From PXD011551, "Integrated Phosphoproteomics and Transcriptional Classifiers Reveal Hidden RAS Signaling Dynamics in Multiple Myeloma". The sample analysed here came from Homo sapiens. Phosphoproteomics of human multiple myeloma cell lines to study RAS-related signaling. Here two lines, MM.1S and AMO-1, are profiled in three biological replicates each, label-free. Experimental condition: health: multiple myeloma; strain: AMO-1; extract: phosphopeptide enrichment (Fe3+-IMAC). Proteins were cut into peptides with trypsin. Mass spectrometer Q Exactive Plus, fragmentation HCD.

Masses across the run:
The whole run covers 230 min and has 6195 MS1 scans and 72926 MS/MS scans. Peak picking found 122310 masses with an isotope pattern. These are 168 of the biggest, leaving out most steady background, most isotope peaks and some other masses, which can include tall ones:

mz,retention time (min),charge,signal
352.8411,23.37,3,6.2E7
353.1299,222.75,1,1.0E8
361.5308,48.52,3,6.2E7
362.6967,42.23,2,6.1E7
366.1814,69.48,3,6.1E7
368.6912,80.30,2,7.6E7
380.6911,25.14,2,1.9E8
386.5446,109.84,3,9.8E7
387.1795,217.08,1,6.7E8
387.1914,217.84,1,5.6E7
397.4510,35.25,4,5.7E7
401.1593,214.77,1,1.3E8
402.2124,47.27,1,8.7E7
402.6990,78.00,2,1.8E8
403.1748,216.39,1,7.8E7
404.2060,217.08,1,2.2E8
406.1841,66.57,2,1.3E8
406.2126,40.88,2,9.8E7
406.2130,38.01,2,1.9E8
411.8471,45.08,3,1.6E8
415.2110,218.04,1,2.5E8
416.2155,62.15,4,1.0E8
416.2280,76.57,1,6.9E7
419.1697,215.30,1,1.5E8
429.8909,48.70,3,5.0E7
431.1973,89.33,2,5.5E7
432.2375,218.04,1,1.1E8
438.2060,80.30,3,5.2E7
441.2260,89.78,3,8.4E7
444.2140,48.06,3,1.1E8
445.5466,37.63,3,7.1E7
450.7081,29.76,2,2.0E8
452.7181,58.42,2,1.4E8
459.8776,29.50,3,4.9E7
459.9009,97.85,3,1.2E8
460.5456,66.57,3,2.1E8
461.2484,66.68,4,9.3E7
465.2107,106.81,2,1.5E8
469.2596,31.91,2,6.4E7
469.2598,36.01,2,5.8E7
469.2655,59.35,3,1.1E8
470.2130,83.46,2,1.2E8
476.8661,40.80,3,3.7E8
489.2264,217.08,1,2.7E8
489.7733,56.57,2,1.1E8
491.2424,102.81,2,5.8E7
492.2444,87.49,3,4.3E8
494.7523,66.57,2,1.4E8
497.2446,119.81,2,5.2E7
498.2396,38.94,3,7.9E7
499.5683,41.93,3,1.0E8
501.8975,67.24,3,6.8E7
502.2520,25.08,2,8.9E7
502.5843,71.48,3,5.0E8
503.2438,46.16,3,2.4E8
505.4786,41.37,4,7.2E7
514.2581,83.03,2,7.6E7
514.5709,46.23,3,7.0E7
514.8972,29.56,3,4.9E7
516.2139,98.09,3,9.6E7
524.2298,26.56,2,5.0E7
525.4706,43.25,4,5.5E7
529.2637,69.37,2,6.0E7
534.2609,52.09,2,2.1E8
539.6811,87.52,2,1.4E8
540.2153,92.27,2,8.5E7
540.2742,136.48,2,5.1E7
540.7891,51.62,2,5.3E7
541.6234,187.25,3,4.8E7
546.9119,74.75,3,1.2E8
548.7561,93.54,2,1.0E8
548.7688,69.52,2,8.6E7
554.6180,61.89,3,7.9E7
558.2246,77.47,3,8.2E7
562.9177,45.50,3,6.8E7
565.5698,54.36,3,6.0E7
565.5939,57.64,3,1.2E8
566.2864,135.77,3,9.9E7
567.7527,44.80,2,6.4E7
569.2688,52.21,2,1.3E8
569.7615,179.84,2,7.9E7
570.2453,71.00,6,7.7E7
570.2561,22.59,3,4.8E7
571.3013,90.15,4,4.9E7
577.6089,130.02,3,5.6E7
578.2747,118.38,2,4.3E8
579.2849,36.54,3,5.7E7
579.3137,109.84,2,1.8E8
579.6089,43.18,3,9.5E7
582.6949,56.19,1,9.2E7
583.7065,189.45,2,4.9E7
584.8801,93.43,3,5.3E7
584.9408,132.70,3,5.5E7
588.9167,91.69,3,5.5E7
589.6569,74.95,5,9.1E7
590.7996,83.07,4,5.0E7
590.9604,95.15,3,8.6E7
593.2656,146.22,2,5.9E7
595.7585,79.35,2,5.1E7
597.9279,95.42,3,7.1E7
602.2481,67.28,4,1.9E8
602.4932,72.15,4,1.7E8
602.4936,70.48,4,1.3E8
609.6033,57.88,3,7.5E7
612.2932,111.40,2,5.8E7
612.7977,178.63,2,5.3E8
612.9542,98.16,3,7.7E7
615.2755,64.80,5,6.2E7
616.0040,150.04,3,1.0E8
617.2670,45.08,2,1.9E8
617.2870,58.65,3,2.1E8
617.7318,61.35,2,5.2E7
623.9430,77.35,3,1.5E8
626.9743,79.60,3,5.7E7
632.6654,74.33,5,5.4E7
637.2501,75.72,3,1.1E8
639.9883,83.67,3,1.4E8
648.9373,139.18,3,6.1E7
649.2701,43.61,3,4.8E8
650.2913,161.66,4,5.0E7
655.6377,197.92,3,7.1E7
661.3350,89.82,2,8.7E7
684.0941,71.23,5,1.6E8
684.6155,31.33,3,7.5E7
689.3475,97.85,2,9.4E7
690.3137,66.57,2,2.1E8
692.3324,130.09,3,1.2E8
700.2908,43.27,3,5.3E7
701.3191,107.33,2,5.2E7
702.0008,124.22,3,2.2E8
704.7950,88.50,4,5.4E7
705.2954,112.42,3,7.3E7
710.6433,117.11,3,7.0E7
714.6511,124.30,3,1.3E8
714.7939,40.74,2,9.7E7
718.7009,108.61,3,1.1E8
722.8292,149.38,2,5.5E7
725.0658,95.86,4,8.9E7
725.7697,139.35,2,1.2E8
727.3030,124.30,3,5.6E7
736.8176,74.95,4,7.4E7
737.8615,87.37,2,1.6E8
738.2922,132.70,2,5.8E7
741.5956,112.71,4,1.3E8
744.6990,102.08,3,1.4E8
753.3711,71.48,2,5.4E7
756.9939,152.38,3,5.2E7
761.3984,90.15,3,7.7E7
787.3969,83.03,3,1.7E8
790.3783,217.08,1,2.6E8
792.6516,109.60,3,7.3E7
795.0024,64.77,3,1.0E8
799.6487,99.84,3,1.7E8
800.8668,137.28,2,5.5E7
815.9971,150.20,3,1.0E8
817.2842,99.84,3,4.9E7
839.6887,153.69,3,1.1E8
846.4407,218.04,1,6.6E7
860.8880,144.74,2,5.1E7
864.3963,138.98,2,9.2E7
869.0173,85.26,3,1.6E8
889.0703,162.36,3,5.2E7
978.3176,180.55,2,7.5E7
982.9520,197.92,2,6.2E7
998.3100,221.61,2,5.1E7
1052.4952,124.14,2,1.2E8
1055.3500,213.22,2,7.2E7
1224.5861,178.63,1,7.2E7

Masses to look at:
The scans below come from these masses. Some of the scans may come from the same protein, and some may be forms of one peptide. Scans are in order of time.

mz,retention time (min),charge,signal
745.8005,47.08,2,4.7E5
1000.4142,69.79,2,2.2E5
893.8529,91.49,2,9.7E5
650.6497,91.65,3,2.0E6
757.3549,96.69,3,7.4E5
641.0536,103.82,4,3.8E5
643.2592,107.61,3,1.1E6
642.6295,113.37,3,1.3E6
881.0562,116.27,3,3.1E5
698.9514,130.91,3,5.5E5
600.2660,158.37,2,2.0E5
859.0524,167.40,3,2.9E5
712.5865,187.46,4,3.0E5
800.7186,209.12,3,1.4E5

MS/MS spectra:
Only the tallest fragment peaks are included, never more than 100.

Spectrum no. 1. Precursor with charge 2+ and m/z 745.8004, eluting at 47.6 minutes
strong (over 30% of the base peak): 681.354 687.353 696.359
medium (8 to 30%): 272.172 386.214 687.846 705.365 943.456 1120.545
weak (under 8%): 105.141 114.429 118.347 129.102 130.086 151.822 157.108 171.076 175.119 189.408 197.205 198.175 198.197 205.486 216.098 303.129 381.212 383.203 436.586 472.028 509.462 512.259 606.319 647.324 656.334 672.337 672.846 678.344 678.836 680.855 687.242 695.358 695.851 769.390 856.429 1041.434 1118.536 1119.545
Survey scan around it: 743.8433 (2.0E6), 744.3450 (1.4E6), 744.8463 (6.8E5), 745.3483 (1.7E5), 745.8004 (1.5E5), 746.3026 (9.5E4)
Peptide candidates:
#1 TNSM[Oxidation]SSSGLGS[Phospho]PNR, fair
#2 TNSM[Oxidation]SSS[Phospho]GLGSPNR, speculative
Localization is not certain.
Matched peaks for the leading candidate: 157.108 = y1-H2O | 175.119 = y1 | 216.098 = b2 | 303.129 = b3 | 386.214 = y3 | 512.259 = y5-H3PO4 | 769.390 = y8-H3PO4 | 856.429 = y9-H3PO4 | 943.456 = y10-H3PO4 | 1041.434 = y10

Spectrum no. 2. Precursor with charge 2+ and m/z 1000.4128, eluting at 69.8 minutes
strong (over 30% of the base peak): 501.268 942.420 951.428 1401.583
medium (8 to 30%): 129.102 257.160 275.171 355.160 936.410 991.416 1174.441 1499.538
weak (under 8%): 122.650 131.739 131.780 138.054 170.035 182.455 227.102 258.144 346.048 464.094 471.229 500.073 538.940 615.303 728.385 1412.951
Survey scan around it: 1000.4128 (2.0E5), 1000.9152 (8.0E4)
Peptide candidates:
#1 GRTSS[Phospho]TNEDEDLNPEQK, tentative
#2 GRTS[Phospho]STNEDEDLNPEQK, speculative
#3 GRT[Phospho]SSTNEDEDLNPEQK, speculative
#4 GRTSST[Phospho]NEDEDLNPEQK, speculative
Localization is not certain.
Matched peaks for the leading candidate: 129.102 = y1-H2O | 227.102 = int PE | 257.160 = y2-H2O | 258.144 = y2-NH3 | 275.171 = y2 | 355.160 = int PEQ | 471.229 = b5-H3PO4 | 501.268 = y4 | 615.303 = y5 | 728.385 = y6 | 951.428 = precursor-H3PO4^2 | 991.416 = precursor-H2O^2 | 1174.441 = b11-H3PO4 | 1401.583 = b13-H3PO4 | 1499.538 = b13

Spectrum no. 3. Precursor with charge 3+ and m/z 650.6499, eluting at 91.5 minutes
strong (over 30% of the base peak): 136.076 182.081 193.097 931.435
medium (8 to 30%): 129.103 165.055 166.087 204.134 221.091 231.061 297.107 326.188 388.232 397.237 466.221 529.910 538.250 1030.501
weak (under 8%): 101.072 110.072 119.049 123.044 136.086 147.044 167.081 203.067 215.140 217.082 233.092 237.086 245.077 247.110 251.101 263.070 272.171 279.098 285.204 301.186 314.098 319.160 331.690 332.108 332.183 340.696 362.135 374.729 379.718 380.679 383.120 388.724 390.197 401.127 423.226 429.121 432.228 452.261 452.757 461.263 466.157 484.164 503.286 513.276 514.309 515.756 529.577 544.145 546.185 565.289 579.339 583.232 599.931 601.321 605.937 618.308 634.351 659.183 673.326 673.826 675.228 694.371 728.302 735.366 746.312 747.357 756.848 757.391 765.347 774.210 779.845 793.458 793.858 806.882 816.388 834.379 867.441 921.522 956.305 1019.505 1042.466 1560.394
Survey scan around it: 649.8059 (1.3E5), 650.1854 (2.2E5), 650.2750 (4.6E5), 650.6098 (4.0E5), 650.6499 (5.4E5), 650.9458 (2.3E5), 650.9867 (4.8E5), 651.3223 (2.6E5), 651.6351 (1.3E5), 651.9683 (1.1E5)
Peptide candidates:
#1 RKPSQT[Phospho]LQPSEDLADGK, tentative
#2 RKPS[Phospho]QTLQPSEDLADGK, tentative
Localization is not certain.
Matched peaks for the leading candidate: 101.072 = Imm-Q | 129.103 = y1-H2O | 204.134 = y2 | 285.204 = b2 | 319.160 = y3 | 340.696 = b6-H3PO4^2 | 380.679 = b6-H2O^2 | 390.197 = y4 | 397.237 = b7-H3PO4^2 | 452.261 = b4-NH3 | 461.263 = b8-H3PO4^2 | 466.221 = y9^2 | 503.286 = y5 | 579.339 = b5-H2O | 618.308 = y6 | 747.357 = y7 | 793.458 = b7-H3PO4 | 816.388 = b14^2 | 834.379 = y8 | 921.522 = b8-H3PO4 | 931.435 = y9 | 1019.505 = b8 | 1042.466 = y10-NH3

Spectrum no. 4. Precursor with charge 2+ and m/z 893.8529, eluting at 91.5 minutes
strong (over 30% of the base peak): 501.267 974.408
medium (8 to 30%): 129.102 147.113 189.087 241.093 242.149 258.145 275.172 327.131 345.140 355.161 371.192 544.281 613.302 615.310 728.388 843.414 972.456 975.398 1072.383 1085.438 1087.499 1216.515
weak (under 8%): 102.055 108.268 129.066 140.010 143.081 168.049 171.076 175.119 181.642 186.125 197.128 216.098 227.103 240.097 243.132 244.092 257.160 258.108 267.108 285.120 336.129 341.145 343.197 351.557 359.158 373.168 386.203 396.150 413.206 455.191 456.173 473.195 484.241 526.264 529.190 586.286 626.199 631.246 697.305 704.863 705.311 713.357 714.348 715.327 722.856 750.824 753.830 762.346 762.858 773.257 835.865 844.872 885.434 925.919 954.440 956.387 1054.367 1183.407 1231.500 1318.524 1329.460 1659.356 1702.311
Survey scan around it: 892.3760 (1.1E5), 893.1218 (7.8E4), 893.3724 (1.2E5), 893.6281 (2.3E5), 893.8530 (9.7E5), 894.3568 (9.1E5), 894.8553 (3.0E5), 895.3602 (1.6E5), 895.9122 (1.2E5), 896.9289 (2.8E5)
Peptide candidates:
#1 TSS[Phospho]TNEDEDLNPEQK, fair
#2 TSST[Phospho]NEDEDLNPEQK, speculative
Localization is not certain.
Matched peaks for the leading candidate: 102.055 = Imm-E | 129.102 = y1-H2O | 147.113 = y1 | 171.076 = b2-H2O | 189.087 = b2 | 216.098 = int TN | 227.103 = int PE | 244.092 = int NE | 257.160 = y2-H2O | 258.108 = b3-H3PO4 | 258.145 = y2-NH3 | 275.172 = y2 | 327.131 = int TNE-H2O | 341.145 = int NPE | 345.140 = int TNE | 355.161 = int PEQ | 359.158 = b4-H3PO4 | 386.203 = y3-H2O | 413.206 = y7-H2O^2 | 473.195 = b5-H3PO4 | 484.241 = y4-NH3 | 501.267 = y4 | 615.310 = y5 | 728.388 = y6 | 750.824 = y13-H3PO4^2 | 843.414 = y7 | 844.872 = precursor-H3PO4^2 | 954.440 = y8-H2O | 972.456 = y8 | 1087.499 = y9 | 1216.515 = y10

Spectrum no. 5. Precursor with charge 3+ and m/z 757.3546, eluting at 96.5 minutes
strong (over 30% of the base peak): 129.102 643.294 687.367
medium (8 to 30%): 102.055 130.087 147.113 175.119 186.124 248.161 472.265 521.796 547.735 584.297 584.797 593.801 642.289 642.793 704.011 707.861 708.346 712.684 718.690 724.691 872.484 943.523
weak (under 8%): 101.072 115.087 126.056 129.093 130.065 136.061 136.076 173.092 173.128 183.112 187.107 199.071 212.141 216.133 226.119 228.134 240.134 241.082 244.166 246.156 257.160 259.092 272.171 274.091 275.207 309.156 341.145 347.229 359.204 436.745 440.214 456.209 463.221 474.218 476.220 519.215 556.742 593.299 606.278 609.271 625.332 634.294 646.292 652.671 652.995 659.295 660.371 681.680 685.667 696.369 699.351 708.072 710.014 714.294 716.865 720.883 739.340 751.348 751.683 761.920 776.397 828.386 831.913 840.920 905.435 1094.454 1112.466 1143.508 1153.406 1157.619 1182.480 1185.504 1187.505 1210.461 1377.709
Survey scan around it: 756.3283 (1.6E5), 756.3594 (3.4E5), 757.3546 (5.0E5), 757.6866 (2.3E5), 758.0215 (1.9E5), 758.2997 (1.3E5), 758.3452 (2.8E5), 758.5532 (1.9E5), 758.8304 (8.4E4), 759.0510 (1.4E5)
Peptide candidates:
#1 ESKEEETS[Phospho]IDVAGKPNEVTK, tentative
#2 ESKEEET[Phospho]SIDVAGKPNEVTK, speculative
Localization is not certain.
Matched peaks for the leading candidate: 102.055 = a1 | 129.102 = y1-H2O | 130.087 = y1-NH3 | 147.113 = y1 | 173.092 = b3^2 | 199.071 = b2-H2O | 228.134 = int VAG | 248.161 = y2 | 257.160 = int AGK | 341.145 = int PNE | 347.229 = y3 | 436.745 = y8^2 | 440.214 = int PNEV | 456.209 = b4-H2O | 472.265 = y9^2 | 474.218 = b4 | 521.796 = y10^2 | 687.367 = y6 | 714.294 = b6-H2O | 720.883 = y14-H3PO4^2 | 724.691 = precursor-H3PO4^3 | 751.348 = precursor-H2O^3 | 751.683 = precursor-NH3^3 | 872.484 = y8 | 943.523 = y9 | 1157.619 = y11 | 1210.461 = b10-H2O

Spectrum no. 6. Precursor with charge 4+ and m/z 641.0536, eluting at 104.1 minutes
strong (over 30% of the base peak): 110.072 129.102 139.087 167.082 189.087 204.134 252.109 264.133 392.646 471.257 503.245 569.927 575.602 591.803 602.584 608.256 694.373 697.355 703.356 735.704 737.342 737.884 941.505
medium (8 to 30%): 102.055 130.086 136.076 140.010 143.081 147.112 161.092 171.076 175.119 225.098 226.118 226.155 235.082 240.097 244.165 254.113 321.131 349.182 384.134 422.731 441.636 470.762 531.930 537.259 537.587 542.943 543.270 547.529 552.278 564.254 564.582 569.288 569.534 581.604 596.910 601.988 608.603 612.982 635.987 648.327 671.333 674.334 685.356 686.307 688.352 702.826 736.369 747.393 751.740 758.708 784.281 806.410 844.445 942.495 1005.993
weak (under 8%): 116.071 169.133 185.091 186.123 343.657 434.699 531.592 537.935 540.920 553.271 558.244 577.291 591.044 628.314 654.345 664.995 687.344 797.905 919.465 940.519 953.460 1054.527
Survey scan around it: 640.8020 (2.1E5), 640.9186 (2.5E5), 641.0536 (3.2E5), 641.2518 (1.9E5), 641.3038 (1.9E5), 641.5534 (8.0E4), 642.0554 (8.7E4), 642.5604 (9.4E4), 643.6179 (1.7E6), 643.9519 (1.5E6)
Peptide candidates:
#1 TSS[Phospho]PPSSPQHSPALRDFGKPSDGK isolated at M+1, fair
#2 TSSPPSS[Phospho]PQHSPALRDFGKPSDGK isolated at M+1, speculative
Localization is not certain.
Matched peaks for the leading candidate: 110.072 = Imm-H | 129.102 = y1-H2O | 130.086 = y1-NH3 | 147.112 = y1 | 161.092 = a2 | 171.076 = b2-H2O | 186.123 = y2-H2O | 189.087 = b2 | 204.134 = y2 | 503.245 = y5 | 537.587 = b15^3 | 612.982 = y17^3 | 671.333 = y7-NH3 | 685.356 = y13-H2O^2 | 688.352 = y7 | 694.373 = y13^2 | 703.356 = y20^3 | 735.704 = y21^3 | 737.884 = y14^2 | 797.905 = y15-NH3^2 | 806.410 = y15^2 | 1005.993 = y19^2 | 1054.527 = y20^2

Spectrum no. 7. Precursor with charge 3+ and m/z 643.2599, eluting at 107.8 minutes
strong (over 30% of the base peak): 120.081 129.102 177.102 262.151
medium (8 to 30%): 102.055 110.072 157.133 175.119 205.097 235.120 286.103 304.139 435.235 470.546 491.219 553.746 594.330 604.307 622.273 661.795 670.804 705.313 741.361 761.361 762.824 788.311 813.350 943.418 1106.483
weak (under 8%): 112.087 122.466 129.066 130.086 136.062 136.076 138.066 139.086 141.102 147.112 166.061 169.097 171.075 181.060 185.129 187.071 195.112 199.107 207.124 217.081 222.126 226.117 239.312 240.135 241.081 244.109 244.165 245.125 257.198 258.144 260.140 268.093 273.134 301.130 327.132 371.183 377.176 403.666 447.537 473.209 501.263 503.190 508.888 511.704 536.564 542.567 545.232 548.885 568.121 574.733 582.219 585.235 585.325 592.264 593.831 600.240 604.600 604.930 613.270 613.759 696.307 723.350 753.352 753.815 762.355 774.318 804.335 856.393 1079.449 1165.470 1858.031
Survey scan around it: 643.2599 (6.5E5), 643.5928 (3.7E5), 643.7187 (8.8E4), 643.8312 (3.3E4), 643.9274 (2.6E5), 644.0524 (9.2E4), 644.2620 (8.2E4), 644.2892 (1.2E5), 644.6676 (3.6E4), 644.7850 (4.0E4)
Peptide candidates:
#1 GFTDS[Phospho]PHYSDHLNDSR, firm
Matched peaks: 110.072 = Imm-H | 112.087 = Imm-R-NH3 | 120.081 = Imm-F | 136.076 = Imm-Y | 175.119 = y1 | 177.102 = a2 | 205.097 = b2 | 207.124 = int PH-CO | 217.081 = int TD | 235.120 = int PH | 245.125 = y2-NH3 | 262.151 = y2 | 273.134 = int HY-CO | 301.130 = int HY | 371.183 = y6^2 | 377.176 = y3 | 473.209 = y4-H2O | 491.219 = y4 | 503.190 = int HYSD | 545.232 = y9-NH3^2 | 553.746 = y9^2 | 600.240 = int PHYSD | 604.307 = y5 | 613.270 = y10-H2O^2 | 613.759 = y10-NH3^2 | 622.273 = y10^2 | 661.795 = y11-H2O^2 | 670.804 = y11^2 | 705.313 = y12-H3PO4^2 | 723.350 = y6-H2O | 741.361 = y6 | 762.824 = y13-H3PO4^2 | 813.350 = y14-H3PO4^2 | 856.393 = y7 | 943.418 = y8 | 1106.483 = y9

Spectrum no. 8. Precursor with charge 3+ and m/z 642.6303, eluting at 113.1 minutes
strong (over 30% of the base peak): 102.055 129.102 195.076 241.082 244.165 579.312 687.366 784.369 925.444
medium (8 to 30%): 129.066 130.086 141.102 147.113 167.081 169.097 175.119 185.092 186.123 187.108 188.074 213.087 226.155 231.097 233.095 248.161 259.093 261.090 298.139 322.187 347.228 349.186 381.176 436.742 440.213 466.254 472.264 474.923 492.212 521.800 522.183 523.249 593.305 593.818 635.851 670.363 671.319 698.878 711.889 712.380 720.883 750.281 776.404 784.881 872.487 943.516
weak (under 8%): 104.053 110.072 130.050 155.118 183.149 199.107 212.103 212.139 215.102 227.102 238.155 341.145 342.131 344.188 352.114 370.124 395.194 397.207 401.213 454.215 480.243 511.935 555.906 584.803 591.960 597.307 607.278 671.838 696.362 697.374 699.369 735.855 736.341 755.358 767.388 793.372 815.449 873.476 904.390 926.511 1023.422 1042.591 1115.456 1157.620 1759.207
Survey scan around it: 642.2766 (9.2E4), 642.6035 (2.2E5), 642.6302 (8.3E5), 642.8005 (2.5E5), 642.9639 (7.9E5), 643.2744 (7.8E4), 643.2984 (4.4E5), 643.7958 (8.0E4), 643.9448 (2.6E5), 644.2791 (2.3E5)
Peptide candidates:
#1 EEETS[Phospho]IDVAGKPNEVTK, good
#2 EEET[Phospho]SIDVAGKPNEVTK, speculative
Localization is not certain.
Matched peaks for the leading candidate: 102.055 = a1 | 129.102 = y1-H2O | 130.086 = y1-NH3 | 147.113 = y1 | 231.097 = a2 | 241.082 = b2-H2O | 248.161 = y2 | 259.093 = b2 | 341.145 = int PNE | 344.188 = y6^2 | 347.228 = y3 | 370.124 = b3-H2O | 436.742 = y8^2 | 440.213 = int PNEV | 472.264 = y9^2 | 521.800 = y10^2 | 579.312 = y11^2 | 635.851 = y12^2 | 670.363 = y13-H3PO4^2 | 687.366 = y6 | 720.883 = y14-H3PO4^2 | 872.487 = y8 | 943.516 = y9 | 1042.591 = y10 | 1157.620 = y11

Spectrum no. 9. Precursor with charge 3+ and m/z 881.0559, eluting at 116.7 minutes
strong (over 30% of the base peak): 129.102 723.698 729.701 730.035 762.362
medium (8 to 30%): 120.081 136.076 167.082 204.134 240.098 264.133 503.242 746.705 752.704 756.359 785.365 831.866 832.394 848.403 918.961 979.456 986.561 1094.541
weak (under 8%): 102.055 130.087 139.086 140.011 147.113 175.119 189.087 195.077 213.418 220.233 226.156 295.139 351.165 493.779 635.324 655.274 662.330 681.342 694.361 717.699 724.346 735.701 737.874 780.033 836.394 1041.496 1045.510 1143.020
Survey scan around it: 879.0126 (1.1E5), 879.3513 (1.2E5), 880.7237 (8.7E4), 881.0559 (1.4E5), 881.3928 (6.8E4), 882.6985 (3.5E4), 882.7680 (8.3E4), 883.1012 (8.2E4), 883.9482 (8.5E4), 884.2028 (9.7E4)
Peptide candidates:
#1 TSS[Phospho]PPSS[Phospho]PQHSPALRDFGKPSDGK isolated at M+1, fair
#2 TSS[Phospho]PPS[Phospho]SPQHSPALRDFGKPSDGK isolated at M+1, speculative
Localization is not certain.
Matched peaks for the leading candidate: 120.081 = Imm-F | 129.102 = y1-H2O | 130.087 = y1-NH3 | 147.113 = y1 | 189.087 = b2 | 204.134 = y2 | 503.242 = y5 | 694.361 = y13^2 | 737.874 = y14^2 | 918.961 = y17^2 | 1045.510 = y20-H3PO4^2 | 1143.020 = y21^2

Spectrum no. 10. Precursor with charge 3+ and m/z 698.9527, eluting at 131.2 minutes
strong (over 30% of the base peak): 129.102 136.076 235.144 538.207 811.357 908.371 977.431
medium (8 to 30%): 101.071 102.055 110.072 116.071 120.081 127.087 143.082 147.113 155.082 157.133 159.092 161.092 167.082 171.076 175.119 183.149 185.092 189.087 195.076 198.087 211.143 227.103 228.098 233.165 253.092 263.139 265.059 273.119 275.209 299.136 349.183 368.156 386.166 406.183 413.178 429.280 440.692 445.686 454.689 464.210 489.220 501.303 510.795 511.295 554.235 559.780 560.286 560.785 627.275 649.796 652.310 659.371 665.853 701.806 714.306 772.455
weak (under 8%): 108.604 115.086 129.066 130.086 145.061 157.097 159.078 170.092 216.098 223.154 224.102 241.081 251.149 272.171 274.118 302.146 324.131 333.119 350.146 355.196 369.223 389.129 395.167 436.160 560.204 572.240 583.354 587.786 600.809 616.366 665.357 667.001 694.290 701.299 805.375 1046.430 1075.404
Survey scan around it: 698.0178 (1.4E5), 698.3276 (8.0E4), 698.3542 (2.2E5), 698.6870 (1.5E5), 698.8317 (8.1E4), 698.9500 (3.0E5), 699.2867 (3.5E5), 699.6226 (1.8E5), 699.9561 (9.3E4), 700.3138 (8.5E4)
Peptide candidates:
#1 GGTTSWGTSGQPS[Phospho]PSYDSSR, good
Matched peaks: 101.071 = Imm-Q | 136.076 = Imm-Y | 159.092 = Imm-W | 175.119 = y1 | 198.087 = b3-H2O | 216.098 = b3 | 273.119 = int SGQ | 299.136 = b4-H2O | 349.183 = y3 | 386.166 = b5-H2O | 406.183 = y7^2 | 440.692 = y8-H3PO4^2 | 464.210 = y4 | 489.220 = y9-H3PO4^2 | 538.207 = y9^2 | 627.275 = y5 | 714.306 = y6 | 811.357 = y7 | 977.431 = y9-H3PO4 | 1075.404 = y9

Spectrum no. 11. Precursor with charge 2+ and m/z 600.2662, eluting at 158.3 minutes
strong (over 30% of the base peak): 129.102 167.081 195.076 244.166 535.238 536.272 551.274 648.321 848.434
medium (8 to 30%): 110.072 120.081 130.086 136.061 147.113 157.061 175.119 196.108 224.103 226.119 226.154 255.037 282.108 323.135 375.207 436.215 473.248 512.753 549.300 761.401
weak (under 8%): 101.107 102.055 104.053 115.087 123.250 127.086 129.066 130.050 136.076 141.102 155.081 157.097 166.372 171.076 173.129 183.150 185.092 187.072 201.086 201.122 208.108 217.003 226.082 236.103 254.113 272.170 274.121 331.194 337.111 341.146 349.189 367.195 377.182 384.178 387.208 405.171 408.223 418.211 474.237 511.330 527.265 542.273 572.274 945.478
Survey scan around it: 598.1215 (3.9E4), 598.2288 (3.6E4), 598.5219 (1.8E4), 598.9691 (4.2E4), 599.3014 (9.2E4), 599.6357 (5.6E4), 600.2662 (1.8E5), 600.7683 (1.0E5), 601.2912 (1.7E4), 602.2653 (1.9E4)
Peptide candidates:
#1 SS[Phospho]PSIIC[Carbamidomethyl]MPK, fair
#2 S[Phospho]SPSIIC[Carbamidomethyl]MPK, speculative
Localization is not certain.
Matched peaks for the leading candidate: 101.107 = Imm-K | 104.053 = Imm-M | 129.102 = y1-H2O | 130.086 = y1-NH3 | 147.113 = y1 | 157.061 = b2-H3PO4 | 157.097 = int PS-CO | 167.081 = int PS-H2O | 173.129 = int SI-CO | 185.092 = int PS | 201.122 = int SI | 226.154 = y2-H2O | 244.166 = y2 | 254.113 = b3-H3PO4 | 255.037 = b2 | 274.121 = int IC[Carbamidomethyl] | 341.146 = b4-H3PO4 | 375.207 = y3 | 387.208 = int IIC[Carbamidomethyl] | 473.248 = y8^2 | 474.237 = int SIIC[Carbamidomethyl] | 535.238 = y4 | 551.274 = precursor-H3PO4^2 | 648.321 = y5 | 761.401 = y6 | 848.434 = y7 | 945.478 = y8

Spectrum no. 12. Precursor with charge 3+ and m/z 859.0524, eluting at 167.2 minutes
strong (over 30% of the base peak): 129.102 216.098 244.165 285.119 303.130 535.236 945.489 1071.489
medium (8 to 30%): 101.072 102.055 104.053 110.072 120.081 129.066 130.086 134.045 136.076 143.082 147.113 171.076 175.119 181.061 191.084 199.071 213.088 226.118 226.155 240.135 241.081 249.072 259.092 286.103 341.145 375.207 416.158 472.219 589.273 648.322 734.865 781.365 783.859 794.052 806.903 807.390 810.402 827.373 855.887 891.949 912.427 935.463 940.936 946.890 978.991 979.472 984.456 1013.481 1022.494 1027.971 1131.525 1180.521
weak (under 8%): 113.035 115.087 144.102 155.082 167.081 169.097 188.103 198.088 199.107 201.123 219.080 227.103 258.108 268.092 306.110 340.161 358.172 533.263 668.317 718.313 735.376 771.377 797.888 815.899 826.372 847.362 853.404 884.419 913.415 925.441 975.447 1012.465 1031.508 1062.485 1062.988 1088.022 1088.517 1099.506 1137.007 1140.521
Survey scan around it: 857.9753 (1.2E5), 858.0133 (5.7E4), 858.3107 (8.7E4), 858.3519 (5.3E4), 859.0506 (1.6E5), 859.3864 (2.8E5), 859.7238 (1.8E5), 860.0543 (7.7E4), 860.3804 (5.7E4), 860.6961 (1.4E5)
Peptide candidates:
#1 TNSMSSSGLGSPNRSS[Phospho]PSIIC[Carbamidomethyl]MPK, good
#2 TNSMSSSGLGSPNRS[Phospho]SPSIIC[Carbamidomethyl]MPK, speculative
Localization is not certain.
Matched peaks for the leading candidate: 104.053 = Imm-M | 129.102 = y1-H2O | 130.086 = y1-NH3 | 147.113 = y1 | 188.103 = y3^2 | 191.084 = int SM-CO | 198.088 = b2-H2O | 199.071 = b2-NH3 | 201.123 = int SI | 216.098 = b2 | 219.080 = int SM | 226.155 = y2-H2O | 244.165 = y2 | 285.119 = b3-H2O | 286.103 = b3-NH3 | 303.130 = b3 | 306.110 = int SMS | 375.207 = y3 | 416.158 = b4-H2O | 535.236 = y4 | 648.322 = y5 | 734.865 = y13-H3PO4^2 | 783.859 = y13^2 | 806.903 = y15-H3PO4^2 | 827.373 = y14^2 | 847.362 = b9-H2O | 855.887 = y15^2 | 891.949 = y17-H3PO4^2 | 912.427 = y16^2 | 935.463 = y18-H3PO4^2 | 940.936 = y17^2 | 945.489 = y8 | 975.447 = y18-H2O^2 | 978.991 = y19-H3PO4^2 | 984.456 = y18^2 | 1022.494 = y20-H3PO4^2 | 1027.971 = y19^2 | 1062.485 = y20-H2O^2 | 1062.988 = y20-H2O^2 M+1 | 1071.489 = y20^2 | 1088.022 = y21-H3PO4^2 | 1088.517 = y21-H3PO4^2 M+1 | 1131.525 = y22-H3PO4^2 | 1137.007 = y21^2 | 1180.521 = y22^2

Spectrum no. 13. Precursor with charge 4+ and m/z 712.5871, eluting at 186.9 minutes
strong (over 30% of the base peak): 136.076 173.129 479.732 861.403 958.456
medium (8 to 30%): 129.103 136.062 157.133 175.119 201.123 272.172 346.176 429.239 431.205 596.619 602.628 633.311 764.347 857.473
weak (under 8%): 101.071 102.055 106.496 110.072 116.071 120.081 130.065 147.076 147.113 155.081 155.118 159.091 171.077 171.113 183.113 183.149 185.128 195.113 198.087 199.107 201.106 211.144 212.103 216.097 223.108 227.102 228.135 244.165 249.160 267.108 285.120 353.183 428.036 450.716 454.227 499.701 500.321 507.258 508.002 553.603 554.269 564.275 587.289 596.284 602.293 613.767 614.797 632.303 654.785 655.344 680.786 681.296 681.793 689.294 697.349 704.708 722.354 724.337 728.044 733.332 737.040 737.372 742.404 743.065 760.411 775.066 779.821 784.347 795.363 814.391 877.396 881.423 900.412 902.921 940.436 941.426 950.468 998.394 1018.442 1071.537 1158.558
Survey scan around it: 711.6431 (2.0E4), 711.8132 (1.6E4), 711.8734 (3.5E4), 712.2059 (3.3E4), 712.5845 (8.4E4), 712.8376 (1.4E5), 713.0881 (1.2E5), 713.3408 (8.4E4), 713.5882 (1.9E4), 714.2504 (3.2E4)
Peptide candidates:
#1 LSYPPHSVS[Phospho]PTDINTSLPPMSSFHR, fair
#2 LSYPPHS[Phospho]VSPTDINTSLPPMSSFHR, speculative
Localization is not certain.
Matched peaks for the leading candidate: 110.072 = Imm-H | 120.081 = Imm-F | 136.076 = Imm-Y | 171.113 = int PT-CO | 173.129 = a2 | 175.119 = y1 | 183.113 = b2-H2O | 183.149 = int LP-CO | 195.113 = int PP | 198.087 = int NT-H2O | 199.107 = int PT | 201.123 = b2 | 211.144 = int LP | 216.097 = int NT | 228.135 = int IN | 346.176 = b3-H2O | 431.205 = y7^2 | 479.732 = y8^2 | 632.303 = b12-H3PO4^2 | 633.311 = y5 | 681.296 = b12^2 | 681.793 = b12^2 M+1 | 764.347 = y6 | 861.403 = y7 | 940.436 = y8-H2O | 941.426 = y8-NH3 | 950.468 = b9-H3PO4 | 958.456 = y8 | 1071.537 = y9

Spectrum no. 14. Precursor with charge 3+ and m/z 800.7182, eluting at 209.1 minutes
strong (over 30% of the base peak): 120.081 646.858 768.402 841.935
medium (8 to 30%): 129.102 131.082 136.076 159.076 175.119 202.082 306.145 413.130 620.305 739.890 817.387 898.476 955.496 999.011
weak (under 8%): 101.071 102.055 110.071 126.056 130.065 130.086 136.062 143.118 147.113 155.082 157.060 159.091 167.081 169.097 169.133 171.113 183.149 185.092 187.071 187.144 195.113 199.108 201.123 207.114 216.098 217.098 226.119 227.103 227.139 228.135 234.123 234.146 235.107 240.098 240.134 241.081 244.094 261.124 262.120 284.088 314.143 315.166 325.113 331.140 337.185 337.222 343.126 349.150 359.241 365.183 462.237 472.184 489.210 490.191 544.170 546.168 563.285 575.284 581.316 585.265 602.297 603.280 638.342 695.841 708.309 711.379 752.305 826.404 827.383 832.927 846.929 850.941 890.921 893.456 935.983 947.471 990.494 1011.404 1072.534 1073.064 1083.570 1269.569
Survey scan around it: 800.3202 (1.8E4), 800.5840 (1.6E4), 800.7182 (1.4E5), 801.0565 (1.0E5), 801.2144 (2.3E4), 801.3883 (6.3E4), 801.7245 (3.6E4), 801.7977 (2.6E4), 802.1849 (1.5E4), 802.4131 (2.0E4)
Peptide candidates:
#1 SAFSNLFGGEPLSYTRFS[Phospho]LAR, tentative
#2 SAFSNLFGGEPLS[Phospho]YTRFSLAR, speculative
#3 SAFSNLFGGEPLSYT[Phospho]RFSLAR, speculative
Localization is not certain.
Matched peaks for the leading candidate: 102.055 = Imm-E | 120.081 = Imm-F | 131.082 = a2 | 136.076 = Imm-Y | 159.076 = b2 | 175.119 = y1 | 187.071 = int GE | 199.108 = int EP-CO | 201.123 = int LS | 202.082 = int SN | 207.114 = int FS-CO | 217.098 = int FS-H2O | 227.103 = int EP | 228.135 = int NL | 235.107 = int FS | 244.094 = int GGE | 262.120 = int FGG | 306.145 = b3 | 315.166 = int SNL | 331.140 = int FSN-H2O | 349.150 = int FSN | 359.241 = y3 | 462.237 = int FSNL | 489.210 = b5-H2O | 490.191 = b5-NH3 | 602.297 = b6-H2O | 603.280 = b6-NH3 | 620.305 = b6 | 646.858 = y11-H3PO4^2 | 695.841 = y11^2 | 711.379 = y12-H3PO4^2 | 739.890 = y13-H3PO4^2 | 768.402 = y14-H3PO4^2 | 817.387 = y14^2 | 841.935 = y15-H3PO4^2 | 890.921 = y15^2 | 898.476 = y16-H3PO4^2 | 947.471 = y16^2 | 955.496 = y17-H3PO4^2 | 999.011 = y18-H3PO4^2 | 1072.534 = y19-H3PO4^2

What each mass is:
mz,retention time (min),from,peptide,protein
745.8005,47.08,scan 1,TNSM[Oxidation]SSSGLGS[Phospho]PNR (site uncertain),CNOT2
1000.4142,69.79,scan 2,GRTSS[Phospho]TNEDEDLNPEQK (site uncertain),TCF12
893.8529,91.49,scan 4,TSS[Phospho]TNEDEDLNPEQK (site uncertain),TCF12
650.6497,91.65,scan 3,RKPSQT[Phospho]LQPSEDLADGK (site uncertain),PRDM2
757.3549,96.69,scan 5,ESKEEETS[Phospho]IDVAGKPNEVTK (site uncertain),SLC16A1
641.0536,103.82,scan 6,TSS[Phospho]PPSSPQHSPALRDFGKPSDGK isolated at M+1 (site uncertain),PRDM2
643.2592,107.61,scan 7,GFTDS[Phospho]PHYSDHLNDSR,TCF12
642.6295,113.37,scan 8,EEETS[Phospho]IDVAGKPNEVTK (site uncertain),SLC16A1
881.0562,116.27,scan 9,TSS[Phospho]PPSS[Phospho]PQHSPALRDFGKPSDGK isolated at M+1 (uncertain),"PRDM2, if the peptide is right"
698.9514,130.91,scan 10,GGTTSWGTSGQPS[Phospho]PSYDSSR,TCF12
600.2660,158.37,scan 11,SS[Phospho]PSIIC[Carbamidomethyl]MPK (site uncertain),CNOT2
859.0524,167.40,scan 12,TNSMSSSGLGSPNRSS[Phospho]PSIIC[Carbamidomethyl]MPK (site uncertain),CNOT2
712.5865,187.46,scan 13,LSYPPHSVS[Phospho]PTDINTSLPPMSSFHR (site uncertain),TCF12
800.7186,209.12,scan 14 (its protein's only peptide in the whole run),SAFSNLFGGEPLSYTRFS[Phospho]LAR (site uncertain),TFRC (rests on one peptide)

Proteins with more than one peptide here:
- Scans 1, 11 and 12: 3 peptides of CCR4-NOT transcription complex subunit 2 (CNOT2, Q9NZN8). These scans cover residues 155-178 of its 540 residues.
- Scans 2, 4, 7, 10 and 13: 5 peptides of Transcription factor 12 (TCF12, Q99081). These scans cover residues 55-90, 275-299 and 555-571 of its 682 residues.
- Scans 3 and 6: 2 peptides of PR domain zinc finger protein 2 (PRDM2, Q13029). These scans cover residues 418-434 and 737-760 of its 1718 residues. Scan 9 may belong here too.
- Scans 5 and 8: 2 peptides of Monocarboxylate transporter 1 (SLC16A1, P53985). These scans cover residues 460-479 of its 500 residues.